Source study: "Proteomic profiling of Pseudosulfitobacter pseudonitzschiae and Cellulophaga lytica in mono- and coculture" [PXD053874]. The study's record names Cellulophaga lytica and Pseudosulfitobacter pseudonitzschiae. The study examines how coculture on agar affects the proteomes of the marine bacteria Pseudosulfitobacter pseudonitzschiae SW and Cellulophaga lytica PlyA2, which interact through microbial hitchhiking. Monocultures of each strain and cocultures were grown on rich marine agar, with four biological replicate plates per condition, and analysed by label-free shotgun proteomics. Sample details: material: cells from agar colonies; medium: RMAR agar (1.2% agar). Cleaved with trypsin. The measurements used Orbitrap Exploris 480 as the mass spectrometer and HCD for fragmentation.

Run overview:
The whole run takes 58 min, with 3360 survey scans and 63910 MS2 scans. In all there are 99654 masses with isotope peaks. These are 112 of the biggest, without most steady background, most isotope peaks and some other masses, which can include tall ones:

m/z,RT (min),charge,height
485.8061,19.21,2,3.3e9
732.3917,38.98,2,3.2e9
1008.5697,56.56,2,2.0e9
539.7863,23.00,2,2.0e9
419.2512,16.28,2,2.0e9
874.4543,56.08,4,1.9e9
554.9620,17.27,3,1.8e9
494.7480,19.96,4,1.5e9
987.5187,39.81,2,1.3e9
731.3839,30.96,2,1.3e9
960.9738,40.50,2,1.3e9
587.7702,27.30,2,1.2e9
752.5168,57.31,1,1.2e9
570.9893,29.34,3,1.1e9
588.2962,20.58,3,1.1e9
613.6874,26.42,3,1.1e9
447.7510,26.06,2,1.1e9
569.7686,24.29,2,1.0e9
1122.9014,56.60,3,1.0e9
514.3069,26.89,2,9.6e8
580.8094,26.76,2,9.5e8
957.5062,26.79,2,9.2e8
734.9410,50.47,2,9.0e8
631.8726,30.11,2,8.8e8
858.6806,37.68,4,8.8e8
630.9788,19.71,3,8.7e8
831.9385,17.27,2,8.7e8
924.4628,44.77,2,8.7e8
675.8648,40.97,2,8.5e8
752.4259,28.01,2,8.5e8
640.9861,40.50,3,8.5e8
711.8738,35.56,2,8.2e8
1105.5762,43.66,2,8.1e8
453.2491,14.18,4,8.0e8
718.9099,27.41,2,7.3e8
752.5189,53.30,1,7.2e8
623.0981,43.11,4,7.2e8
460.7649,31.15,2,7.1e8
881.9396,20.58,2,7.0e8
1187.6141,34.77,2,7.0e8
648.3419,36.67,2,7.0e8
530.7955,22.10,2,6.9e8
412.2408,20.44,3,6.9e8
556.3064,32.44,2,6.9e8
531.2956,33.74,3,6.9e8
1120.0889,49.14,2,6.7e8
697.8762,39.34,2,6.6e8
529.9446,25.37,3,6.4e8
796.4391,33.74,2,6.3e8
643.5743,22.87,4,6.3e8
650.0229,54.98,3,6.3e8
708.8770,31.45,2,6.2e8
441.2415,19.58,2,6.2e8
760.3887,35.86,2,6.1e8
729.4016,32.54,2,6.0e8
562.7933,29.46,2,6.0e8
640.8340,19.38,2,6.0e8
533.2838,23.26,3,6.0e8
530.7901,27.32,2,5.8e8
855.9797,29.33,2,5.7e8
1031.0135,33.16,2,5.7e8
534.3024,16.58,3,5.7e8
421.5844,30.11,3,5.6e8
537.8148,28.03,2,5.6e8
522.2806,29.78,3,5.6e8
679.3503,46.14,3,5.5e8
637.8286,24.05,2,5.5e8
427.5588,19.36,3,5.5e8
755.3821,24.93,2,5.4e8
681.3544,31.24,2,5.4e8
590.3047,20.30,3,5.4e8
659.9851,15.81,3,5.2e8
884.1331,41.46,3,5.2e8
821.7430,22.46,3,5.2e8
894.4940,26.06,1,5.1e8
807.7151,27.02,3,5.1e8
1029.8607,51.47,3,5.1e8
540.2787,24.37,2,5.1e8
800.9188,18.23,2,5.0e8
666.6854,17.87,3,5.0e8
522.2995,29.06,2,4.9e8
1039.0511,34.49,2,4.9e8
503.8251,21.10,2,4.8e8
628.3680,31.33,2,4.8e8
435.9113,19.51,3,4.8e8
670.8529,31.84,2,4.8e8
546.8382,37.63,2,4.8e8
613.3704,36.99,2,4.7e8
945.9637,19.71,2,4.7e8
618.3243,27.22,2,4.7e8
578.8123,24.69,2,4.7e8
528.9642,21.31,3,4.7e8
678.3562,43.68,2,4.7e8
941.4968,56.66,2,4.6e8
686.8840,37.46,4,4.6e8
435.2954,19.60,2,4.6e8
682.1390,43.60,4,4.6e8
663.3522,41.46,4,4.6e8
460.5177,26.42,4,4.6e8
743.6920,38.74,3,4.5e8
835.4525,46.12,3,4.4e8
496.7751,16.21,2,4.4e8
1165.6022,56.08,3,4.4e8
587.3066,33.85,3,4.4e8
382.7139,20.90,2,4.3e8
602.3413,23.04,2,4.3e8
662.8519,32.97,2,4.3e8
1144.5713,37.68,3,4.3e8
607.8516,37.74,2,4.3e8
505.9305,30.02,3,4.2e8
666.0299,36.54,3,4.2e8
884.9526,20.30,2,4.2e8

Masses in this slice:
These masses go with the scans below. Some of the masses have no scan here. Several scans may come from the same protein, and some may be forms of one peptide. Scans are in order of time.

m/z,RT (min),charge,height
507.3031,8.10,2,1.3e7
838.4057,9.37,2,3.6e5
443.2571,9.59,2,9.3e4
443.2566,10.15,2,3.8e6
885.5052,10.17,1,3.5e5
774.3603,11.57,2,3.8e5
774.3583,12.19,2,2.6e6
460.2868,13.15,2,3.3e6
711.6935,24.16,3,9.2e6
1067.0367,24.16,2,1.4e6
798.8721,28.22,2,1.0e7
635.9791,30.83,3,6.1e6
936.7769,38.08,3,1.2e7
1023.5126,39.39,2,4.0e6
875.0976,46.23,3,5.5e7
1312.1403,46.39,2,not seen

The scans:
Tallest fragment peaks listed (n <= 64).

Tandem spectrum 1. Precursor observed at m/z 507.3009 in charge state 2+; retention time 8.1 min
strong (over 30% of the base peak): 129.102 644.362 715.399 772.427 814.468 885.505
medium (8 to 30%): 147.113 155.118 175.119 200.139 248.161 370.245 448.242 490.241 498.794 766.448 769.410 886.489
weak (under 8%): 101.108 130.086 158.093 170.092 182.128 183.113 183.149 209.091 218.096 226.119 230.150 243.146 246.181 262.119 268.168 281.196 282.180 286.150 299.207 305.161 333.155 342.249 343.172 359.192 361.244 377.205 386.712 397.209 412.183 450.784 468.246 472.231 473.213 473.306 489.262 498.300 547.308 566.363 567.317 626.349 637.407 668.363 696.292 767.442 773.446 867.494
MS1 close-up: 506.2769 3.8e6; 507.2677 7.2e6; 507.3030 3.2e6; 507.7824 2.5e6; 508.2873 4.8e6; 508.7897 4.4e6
Possible sequences:
#1 KAVAPVAETK (prob. 90%)
Source protein: Large ribosomal subunit protein bL17 (rplQ, F0RF19)
Identified fragments:
y1 +K	147.11
y2 +T	248.16
y3 +E	377.21
y4 +A	448.24
y5 +V	547.31
y6 +P	644.36
y7 +A	715.40
y8 +V	814.47
y9 +A	885.51
b2 +KA	200.14
b3 +V	299.21
b4 +A	370.25
b6 +PV	566.36
b7 +A	637.41
b8 +E	766.45
b9 +T	867.49
y1-H2O	129.10
y1-NH3	130.09
y2-H2O	230.15
y3-H2O	359.19
y6-H2O	626.35
b2-H2O	182.13
b2-NH3	183.11
b3-H2O	281.20
b3-NH3	282.18
a1	101.11
a4	342.25
p-H2O++	498.30
p-NH3++	498.79
internal VAP	268.17
internal PVAE	397.21

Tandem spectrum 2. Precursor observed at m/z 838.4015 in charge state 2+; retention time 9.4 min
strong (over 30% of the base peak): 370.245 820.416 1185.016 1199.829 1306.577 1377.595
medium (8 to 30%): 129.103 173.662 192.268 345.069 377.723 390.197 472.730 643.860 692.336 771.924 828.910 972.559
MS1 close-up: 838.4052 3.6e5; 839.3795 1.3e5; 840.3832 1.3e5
Relative to scan 1, this peptide measures about 662.20 Da heavier. Recurring here: that scan's b4. Shifted by that mass: scan 1's y6 to 1306.58 (y12 here), y7 to 1377.60 (y13 here).
Possible sequences:
#1 KAVAPVAETKSDDSEE (prob. 60%)
#2 anything else (prob. 40%)
Source protein: Large ribosomal subunit protein bL17 (rplQ, F0RF19), if the peptide is right
Identified fragments:
y12	1306.58
y13 +A	1377.60
b4	370.25

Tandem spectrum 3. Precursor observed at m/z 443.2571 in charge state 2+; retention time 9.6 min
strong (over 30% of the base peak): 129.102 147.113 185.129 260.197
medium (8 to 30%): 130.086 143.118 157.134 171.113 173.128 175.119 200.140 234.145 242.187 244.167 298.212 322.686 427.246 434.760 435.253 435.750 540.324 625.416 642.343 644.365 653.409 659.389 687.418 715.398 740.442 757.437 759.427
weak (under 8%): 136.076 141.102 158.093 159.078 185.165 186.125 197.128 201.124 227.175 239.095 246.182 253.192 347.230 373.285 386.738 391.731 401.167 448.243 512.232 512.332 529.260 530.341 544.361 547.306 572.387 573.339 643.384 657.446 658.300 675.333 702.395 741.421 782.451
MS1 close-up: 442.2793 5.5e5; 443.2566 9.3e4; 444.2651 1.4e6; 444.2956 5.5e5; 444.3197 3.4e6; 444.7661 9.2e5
Relative to scan 1, this peptide measures about 128.09 Da lighter. Recurring here: that scan's y1, y4, y5, y6 and y7.
Possible sequences:
#1 AVAPVAETK (prob. 99%)
Source protein: Large ribosomal subunit protein bL17 (rplQ, F0RF19)
Identified fragments:
y1 +K	147.11
y4 +AET	448.24
y5 +V	547.31
y6 +P	644.37
y6++	322.69
y7 +A	715.40
b2 +AV	171.11
y1-H2O	129.10
y1-NH3	130.09
a2	143.12

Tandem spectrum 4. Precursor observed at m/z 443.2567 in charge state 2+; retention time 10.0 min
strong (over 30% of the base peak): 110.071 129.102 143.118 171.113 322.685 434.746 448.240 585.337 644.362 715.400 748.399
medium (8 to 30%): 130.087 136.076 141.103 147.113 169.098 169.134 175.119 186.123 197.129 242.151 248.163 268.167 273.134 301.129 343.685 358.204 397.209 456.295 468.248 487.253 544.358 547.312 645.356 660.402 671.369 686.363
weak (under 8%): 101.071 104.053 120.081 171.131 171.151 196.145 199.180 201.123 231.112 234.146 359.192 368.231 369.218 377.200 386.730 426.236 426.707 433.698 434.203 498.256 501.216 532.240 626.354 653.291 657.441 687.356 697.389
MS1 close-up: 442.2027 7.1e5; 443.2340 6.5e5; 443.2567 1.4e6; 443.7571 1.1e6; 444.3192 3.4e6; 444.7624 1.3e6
Same precursor as scan 3 and at about the same time. The peaks in common include scan 3's b2, y1, y4, y5, y6, y6++ and y7.
Possible sequences:
#1 AVAPVAETK (prob. 99%)
Source protein: Large ribosomal subunit protein bL17 (rplQ, F0RF19)
Identified fragments:
y1 +K	147.11
y2 +T	248.16
y3 +E	377.20
y4 +A	448.24
y5 +V	547.31
y6 +P	644.36
y6++	322.69
y7 +A	715.40
y7++	358.20
b2 +AV	171.11
b3 +A	242.15
y1-H2O	129.10
y1-NH3	130.09
y3-H2O	359.19
y6-H2O	626.35
y7-H2O	697.39
a2	143.12
p-NH3++	434.75
internal AP-CO	141.10
internal AP	169.10
internal PV-CO	169.13
internal PV	197.13
internal VAP	268.17
internal PVAE	397.21
internal PVAET	498.26

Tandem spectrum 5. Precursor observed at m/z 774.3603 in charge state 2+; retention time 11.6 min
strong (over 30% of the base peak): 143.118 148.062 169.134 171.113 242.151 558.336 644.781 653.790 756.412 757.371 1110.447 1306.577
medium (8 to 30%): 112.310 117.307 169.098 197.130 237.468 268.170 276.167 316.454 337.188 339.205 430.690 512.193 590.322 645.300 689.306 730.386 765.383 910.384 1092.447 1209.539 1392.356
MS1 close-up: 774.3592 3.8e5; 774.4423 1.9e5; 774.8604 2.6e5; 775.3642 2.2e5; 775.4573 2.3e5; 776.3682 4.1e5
Relative to scan 3, the neutral mass is about 662.21 Da heavier. The peaks in common include that scan's b2. Shifted by that mass, divided by the ion's charge: that scan's y4 to 1110.45 (y10 here), y6 to 1306.58 (y12 here), y6++ to 653.79 (y12++ here).
Possible sequences:
#1 AVAPVAETKSDDSEE (prob. 90%)
Source protein: Large ribosomal subunit protein bL17 (rplQ, F0RF19)
Identified fragments:
y1 +E	148.06
y10	1110.45
y12 +PV	1306.58
y12++	653.79
y13++ +A	689.31
b2 +AV	171.11
b3 +A	242.15
b4 +P	339.21
y10-H2O	1092.45
y12-H2O++	644.78
a2	143.12
internal AP	169.10
internal PV-CO	169.13
internal PV	197.13

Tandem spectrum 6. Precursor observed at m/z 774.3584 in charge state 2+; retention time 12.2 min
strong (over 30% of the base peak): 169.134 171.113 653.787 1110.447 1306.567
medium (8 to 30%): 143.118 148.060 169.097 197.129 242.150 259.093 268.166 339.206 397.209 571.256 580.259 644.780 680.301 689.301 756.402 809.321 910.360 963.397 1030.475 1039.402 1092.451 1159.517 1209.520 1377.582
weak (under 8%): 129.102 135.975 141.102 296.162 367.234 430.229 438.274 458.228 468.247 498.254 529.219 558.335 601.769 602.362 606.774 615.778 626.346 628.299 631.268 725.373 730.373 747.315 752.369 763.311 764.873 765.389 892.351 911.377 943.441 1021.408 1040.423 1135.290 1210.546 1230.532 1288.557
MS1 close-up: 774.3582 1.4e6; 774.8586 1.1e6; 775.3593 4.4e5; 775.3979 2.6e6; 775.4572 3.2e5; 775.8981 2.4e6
Same precursor as scan 5. Recurring here: that scan's b2, b3, b4, y1, y10, y12, y12++ and y13++.
Possible sequences:
#1 AVAPVAETKSDDSEE (prob. 99%)
Source protein: Large ribosomal subunit protein bL17 (rplQ, F0RF19)
Identified fragments:
y1 +E	148.06
y7	809.32
y8 +T	910.36
y9 +E	1039.40
y10 +A	1110.45
y11 +V	1209.52
y12 +P	1306.57
y12++	653.79
y13 +A	1377.58
y13++	689.30
b2 +AV	171.11
b3 +A	242.15
b4 +P	339.21
b5 +V	438.27
y2-H2O	259.09
y8-H2O	892.35
y9-H2O	1021.41
y10-H2O	1092.45
y12-H2O	1288.56
y12-H2O++	644.78
y13-H2O++	680.30
a2	143.12
internal AP-CO	141.10
internal AP	169.10
internal PV-CO	169.13
internal PV	197.13
internal VAP	268.17
internal VAPV	367.23
internal PVAE	397.21
internal AETK	430.23
internal PVAET	498.25

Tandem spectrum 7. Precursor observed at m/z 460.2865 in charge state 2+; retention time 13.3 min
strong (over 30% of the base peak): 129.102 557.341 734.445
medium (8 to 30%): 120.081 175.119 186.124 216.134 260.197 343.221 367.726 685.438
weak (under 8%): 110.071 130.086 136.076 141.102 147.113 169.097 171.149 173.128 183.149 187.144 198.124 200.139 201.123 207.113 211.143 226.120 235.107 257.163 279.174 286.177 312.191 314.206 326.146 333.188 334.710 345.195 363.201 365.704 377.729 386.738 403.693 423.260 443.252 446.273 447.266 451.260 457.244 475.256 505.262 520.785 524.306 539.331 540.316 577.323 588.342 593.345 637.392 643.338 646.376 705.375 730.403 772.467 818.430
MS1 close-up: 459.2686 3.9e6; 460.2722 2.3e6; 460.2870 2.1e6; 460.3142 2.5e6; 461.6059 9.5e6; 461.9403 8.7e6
Possible sequences:
#1 GKPITYIK (prob. 95%)
Source protein: tRNA (guanine-N(7)-)-methyltransferase (trmB, F0RD29)
Identified fragments:
y1 +K	147.11
y2 +I	260.20
y3 +Y	423.26
y4 +T	524.31
y5 +I	637.39
y6 +P	734.45
y6++	367.73
b2 +GK	186.12
y1-H2O	129.10
y1-NH3	130.09
b2-NH3	169.10
immonium Y	136.08
Likely interfering peptide: STHFLGTR (2+, m/z 459.74): y1 175.12, b3 326.15, y3 333.19, y4 446.27, y5 593.35, y6 730.40

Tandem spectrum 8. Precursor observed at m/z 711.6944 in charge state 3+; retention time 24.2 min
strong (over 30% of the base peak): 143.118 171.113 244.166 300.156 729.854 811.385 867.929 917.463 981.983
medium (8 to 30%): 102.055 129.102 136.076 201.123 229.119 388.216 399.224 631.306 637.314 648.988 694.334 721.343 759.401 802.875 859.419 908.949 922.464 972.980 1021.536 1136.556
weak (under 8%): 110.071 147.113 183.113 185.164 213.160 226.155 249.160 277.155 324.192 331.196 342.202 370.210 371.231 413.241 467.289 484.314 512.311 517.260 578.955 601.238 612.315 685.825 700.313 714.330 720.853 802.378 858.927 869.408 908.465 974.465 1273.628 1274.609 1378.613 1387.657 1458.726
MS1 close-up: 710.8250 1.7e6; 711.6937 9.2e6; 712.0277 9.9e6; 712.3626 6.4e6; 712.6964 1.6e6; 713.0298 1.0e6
Possible sequences:
#1 GLEVLYANHDVYKNEGSPK (prob. 99%)
Source protein: tRNA (guanine-N(7)-)-methyltransferase (trmB, F0RD29)
Identified fragments:
y1 +K	147.11
y2 +P	244.17
y3 +S	331.20
y4 +G	388.22
y5 +E	517.26
y6 +N	631.31
y7 +K	759.40
y8 +Y	922.46
y9 +V	1021.54
y10 +D	1136.56
y11 +H	1273.63
y11++	637.31
y12 +N	1387.66
y12++	694.33
y13++ +A	729.85
y14++ +Y	811.39
y15++ +L	867.93
y16++ +V	917.46
y17++ +E	981.98
b2 +GL	171.11
b3 +E	300.16
b4 +V	399.22
b5 +L	512.31
y1-H2O	129.10
y2-H2O	226.16
y4-H2O	370.21
y12-NH3++	685.83
y13-H2O++	720.85
y13-NH3++	721.34
y14-H2O++	802.38
y14-NH3++	802.88
y15-H2O++	858.93
y15-NH3++	859.42
y16-NH3++	908.95
y17-H2O++	972.98
a2	143.12
a4	371.23
a5	484.31
internal VL-CO	185.16
internal EV-CO	201.12
internal VL	213.16
internal EV	229.12
internal LY-CO	249.16
internal LY	277.16
internal LEV-H2O	324.19
internal LEV	342.20
immonium E	102.06
immonium H	110.07
immonium Y	136.08

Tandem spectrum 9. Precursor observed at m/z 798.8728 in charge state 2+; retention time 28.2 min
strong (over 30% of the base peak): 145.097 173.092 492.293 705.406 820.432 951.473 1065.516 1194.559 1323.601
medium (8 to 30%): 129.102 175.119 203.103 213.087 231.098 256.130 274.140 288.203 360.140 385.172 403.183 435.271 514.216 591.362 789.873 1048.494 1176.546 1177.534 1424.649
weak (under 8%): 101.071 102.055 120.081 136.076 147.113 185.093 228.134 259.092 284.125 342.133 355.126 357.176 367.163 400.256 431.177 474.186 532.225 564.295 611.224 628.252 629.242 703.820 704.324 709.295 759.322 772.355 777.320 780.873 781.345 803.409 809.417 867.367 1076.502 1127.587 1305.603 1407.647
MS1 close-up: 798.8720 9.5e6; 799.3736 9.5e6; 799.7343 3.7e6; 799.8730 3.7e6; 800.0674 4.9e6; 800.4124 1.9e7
Possible sequences:
#1 TATEENMDNVGFIR (prob. 99%)
Source protein: tRNA (guanine-N(7)-)-methyltransferase (trmB, F0RD29)
Identified fragments:
y1 +R	175.12
y2 +I	288.20
y3 +F	435.27
y4 +G	492.29
y5 +V	591.36
y6 +N	705.41
y7 +D	820.43
y8 +M	951.47
y9 +N	1065.52
y10 +E	1194.56
y11 +E	1323.60
y12 +T	1424.65
b2 +TA	173.09
b3 +T	274.14
b4 +E	403.18
b5 +E	532.23
y7-NH3	803.41
y9-NH3	1048.49
y10-H2O	1176.55
y10-NH3	1177.53
y11-H2O	1305.60
y12-H2O++	703.82
b3-H2O	256.13
b4-H2O	385.17
b5-H2O	514.22
b6-H2O	628.25
b6-NH3	629.24
a2	145.10
p-H2O++	789.87
internal TE-CO	203.10
internal TE-H2O	213.09
internal TE	231.10
internal EE	259.09
internal TEE-H2O	342.13
internal TEE	360.14
internal ATEE	431.18
internal TEEN	474.19
immonium E	102.06
immonium F	120.08
y12-H2O++ 13C	704.32

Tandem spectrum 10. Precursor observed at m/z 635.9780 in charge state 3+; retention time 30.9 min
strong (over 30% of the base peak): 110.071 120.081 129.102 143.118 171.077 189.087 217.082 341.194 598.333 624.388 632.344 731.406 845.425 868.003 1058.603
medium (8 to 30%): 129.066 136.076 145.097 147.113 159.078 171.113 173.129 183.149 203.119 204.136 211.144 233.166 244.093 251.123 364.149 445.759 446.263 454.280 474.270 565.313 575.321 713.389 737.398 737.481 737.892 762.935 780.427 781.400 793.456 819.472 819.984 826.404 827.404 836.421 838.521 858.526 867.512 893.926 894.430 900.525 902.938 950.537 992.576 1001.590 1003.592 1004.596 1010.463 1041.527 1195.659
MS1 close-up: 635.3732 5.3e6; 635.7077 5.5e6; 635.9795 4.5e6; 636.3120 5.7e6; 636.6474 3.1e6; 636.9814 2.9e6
Possible sequences:
#1 TDSEFMHGYTLGLLHGK (prob. 99%)
Source protein: tRNA (guanine-N(7)-)-methyltransferase (trmB, F0RD29)
Identified fragments:
y1 +K	147.11
y2 +G	204.14
y3 +H	341.19
y4 +L	454.28
y6 +GL	624.39
y7 +L	737.48
y8 +T	838.52
y9 +Y	1001.59
y10 +G	1058.60
y11 +H	1195.66
y11++	598.33
y13++ +FM	737.40
y15++ +SE	845.43
y16++ +D	902.94
b2 +TD	217.08
y1-H2O	129.10
y15-H2O++	836.42
y16-H2O++	893.93
y16-NH3++	894.43
a2	189.09
internal LG-CO	143.12
internal LG	171.11
internal SEF	364.15
immonium H	110.07
immonium F	120.08
immonium Y	136.08

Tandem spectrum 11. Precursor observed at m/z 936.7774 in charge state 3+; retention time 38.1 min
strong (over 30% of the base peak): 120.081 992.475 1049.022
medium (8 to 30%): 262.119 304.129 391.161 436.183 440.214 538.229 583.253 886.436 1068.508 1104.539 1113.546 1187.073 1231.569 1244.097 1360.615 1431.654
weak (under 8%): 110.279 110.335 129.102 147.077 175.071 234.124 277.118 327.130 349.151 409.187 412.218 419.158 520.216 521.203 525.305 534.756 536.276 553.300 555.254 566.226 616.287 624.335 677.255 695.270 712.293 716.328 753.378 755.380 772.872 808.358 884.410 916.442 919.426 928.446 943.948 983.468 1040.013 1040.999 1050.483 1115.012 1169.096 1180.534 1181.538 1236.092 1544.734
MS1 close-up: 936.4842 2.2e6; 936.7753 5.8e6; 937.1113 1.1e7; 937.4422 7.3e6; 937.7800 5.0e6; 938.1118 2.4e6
Possible sequences: none found

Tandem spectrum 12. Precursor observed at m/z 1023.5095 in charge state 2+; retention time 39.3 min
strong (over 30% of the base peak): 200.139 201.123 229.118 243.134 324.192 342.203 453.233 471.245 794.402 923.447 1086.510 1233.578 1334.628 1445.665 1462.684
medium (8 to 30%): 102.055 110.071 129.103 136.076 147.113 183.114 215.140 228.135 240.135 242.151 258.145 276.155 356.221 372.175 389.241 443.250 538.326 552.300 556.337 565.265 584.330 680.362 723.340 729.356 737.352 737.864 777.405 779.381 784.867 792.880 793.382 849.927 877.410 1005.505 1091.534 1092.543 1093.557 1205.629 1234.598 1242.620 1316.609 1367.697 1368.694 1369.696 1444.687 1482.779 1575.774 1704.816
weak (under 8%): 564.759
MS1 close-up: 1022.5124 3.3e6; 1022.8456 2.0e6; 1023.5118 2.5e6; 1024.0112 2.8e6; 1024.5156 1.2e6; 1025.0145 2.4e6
Possible sequences:
#1 EVLEIQTFYENQYLEK (prob. 99%)
Source protein: tRNA (guanine-N(7)-)-methyltransferase (trmB, F0RD29)
Identified fragments:
y1 +K	147.11
y2 +E	276.16
y3 +L	389.24
y4 +Y	552.30
y5 +Q	680.36
y6 +N	794.40
y7 +E	923.45
y8 +Y	1086.51
y9 +F	1233.58
y10 +T	1334.63
y11 +Q	1462.68
y12 +I	1575.77
y13 +E	1704.82
b2 +EV	229.12
b3 +L	342.20
b4 +E	471.25
b5 +I	584.33
y1-H2O	129.10
y2-H2O	258.15
y10-H2O	1316.61
y11-H2O	1444.69
y11-NH3	1445.67
y11-NH3++	723.34
y12-H2O++	779.38
b3-H2O	324.19
b4-H2O	453.23
b10-H2O	1234.60
a1	102.06
a2	201.12
a4	443.25
a5	556.34
internal LE-CO	215.14
internal IQ	242.15
internal LE	243.13
internal LEI	356.22
immonium Y	136.08

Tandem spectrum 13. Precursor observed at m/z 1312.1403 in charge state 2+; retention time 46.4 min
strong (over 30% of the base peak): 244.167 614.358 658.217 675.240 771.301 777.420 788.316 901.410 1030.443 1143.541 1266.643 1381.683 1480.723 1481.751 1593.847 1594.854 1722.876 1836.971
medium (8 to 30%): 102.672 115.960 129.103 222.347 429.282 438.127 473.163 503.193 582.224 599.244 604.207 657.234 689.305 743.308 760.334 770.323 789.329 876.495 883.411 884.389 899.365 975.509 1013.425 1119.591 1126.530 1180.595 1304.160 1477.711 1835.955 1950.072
Possible sequences:
#1 GDNADMALIELVDFNEVYNAGKPK (prob. 99%)
Source protein: Large ribosomal subunit protein bL17 (rplQ, F0RF19)
Identified fragments:
y2 +PK	244.17
y4 +GK	429.28
y6 +NA	614.36
y7 +Y	777.42
y8 +V	876.50
y10 +NE	1119.59
y11 +F	1266.64
y12 +D	1381.68
y13 +V	1480.72
y14 +L	1593.85
y15 +E	1722.88
y16 +I	1835.96
b5	473.16
b6 +M	604.21
b7 +A	675.24
b8 +L	788.32
b9 +I	901.41
b10 +E	1030.44
b11 +L	1143.54
y1-H2O	129.10
b7-H2O	657.23
b7-NH3	658.22
b8-H2O	770.32
b8-NH3	771.30
b9-H2O	883.41
b9-NH3	884.39
b10-NH3	1013.43
b11-NH3	1126.53
a8	760.33
y14 13C	1594.85
y16 13C	1836.97

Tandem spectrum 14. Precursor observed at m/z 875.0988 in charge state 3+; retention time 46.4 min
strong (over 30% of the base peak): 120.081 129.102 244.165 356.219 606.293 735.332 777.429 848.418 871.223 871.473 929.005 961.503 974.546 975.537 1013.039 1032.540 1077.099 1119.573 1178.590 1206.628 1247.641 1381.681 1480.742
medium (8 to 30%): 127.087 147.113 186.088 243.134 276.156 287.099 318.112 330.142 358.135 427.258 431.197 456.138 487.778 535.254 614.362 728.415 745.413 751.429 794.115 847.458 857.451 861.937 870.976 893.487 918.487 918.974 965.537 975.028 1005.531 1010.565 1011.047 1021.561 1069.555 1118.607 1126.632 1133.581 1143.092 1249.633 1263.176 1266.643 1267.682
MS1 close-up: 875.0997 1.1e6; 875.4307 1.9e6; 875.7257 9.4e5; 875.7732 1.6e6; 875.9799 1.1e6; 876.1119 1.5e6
The same neutral mass as scan 13, at another charge and at about the same time. Shared peaks include that scan's y2, y6, y7, y10, y11, y12 and y13.
Possible sequences:
#1 GDNADMALIELVDFNEVYNAGKPK (prob. 99%)
Source protein: Large ribosomal subunit protein bL17 (rplQ, F0RF19)
Identified fragments:
y1 +K	147.11
y2 +P	244.17
y6	614.36
y7 +Y	777.43
y9 +EV	1005.53
y10 +N	1119.57
y11 +F	1266.64
y12 +D	1381.68
y13 +V	1480.74
y15++ +EL	861.94
y16++ +I	918.49
y17++ +L	975.03
y20++ +DMA	1133.58
b3 +GDN	287.10
b4 +A	358.14
y1-H2O	129.10
y11-NH3	1249.63
b5-NH3	456.14
a4	330.14
internal ADM	318.11
internal LIE	356.22
internal ALIE	427.26
internal DMAL	431.20
immonium F	120.08

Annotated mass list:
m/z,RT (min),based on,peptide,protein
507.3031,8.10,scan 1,KAVAPVAETK,rplQ
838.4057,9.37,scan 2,KAVAPVAETKSDDSEE (uncertain),"rplQ, if the peptide is right"
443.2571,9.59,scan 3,AVAPVAETK,rplQ
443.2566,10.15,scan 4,AVAPVAETK,rplQ
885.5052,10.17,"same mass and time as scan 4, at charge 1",AVAPVAETK,rplQ
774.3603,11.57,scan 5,AVAPVAETKSDDSEE,rplQ
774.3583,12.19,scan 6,AVAPVAETKSDDSEE,rplQ
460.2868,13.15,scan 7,GKPITYIK,trmB
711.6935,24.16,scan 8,GLEVLYANHDVYKNEGSPK,trmB
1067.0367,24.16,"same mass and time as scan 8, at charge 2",GLEVLYANHDVYKNEGSPK,trmB
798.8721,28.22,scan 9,TATEENMDNVGFIR,trmB
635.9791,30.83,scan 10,TDSEFMHGYTLGLLHGK,trmB
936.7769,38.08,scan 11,unassigned,-
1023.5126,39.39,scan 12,EVLEIQTFYENQYLEK,trmB
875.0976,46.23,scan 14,GDNADMALIELVDFNEVYNAGKPK,rplQ
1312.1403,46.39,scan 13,GDNADMALIELVDFNEVYNAGKPK,rplQ

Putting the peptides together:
- Scans 1, 3, 4, 5, 6, 13 and 14: 4 peptides of Large ribosomal subunit protein bL17 (rplQ, F0RF19). These scans cover residues 112-135 and 147-162 of its 162 residues. Scan 2 may belong here too.
- Scans 7, 8, 9, 10 and 12: 5 peptides of tRNA (guanine-N(7)-)-methyltransferase (trmB, F0RD29). These scans cover residues 88-101 and 160-219 of its 223 residues.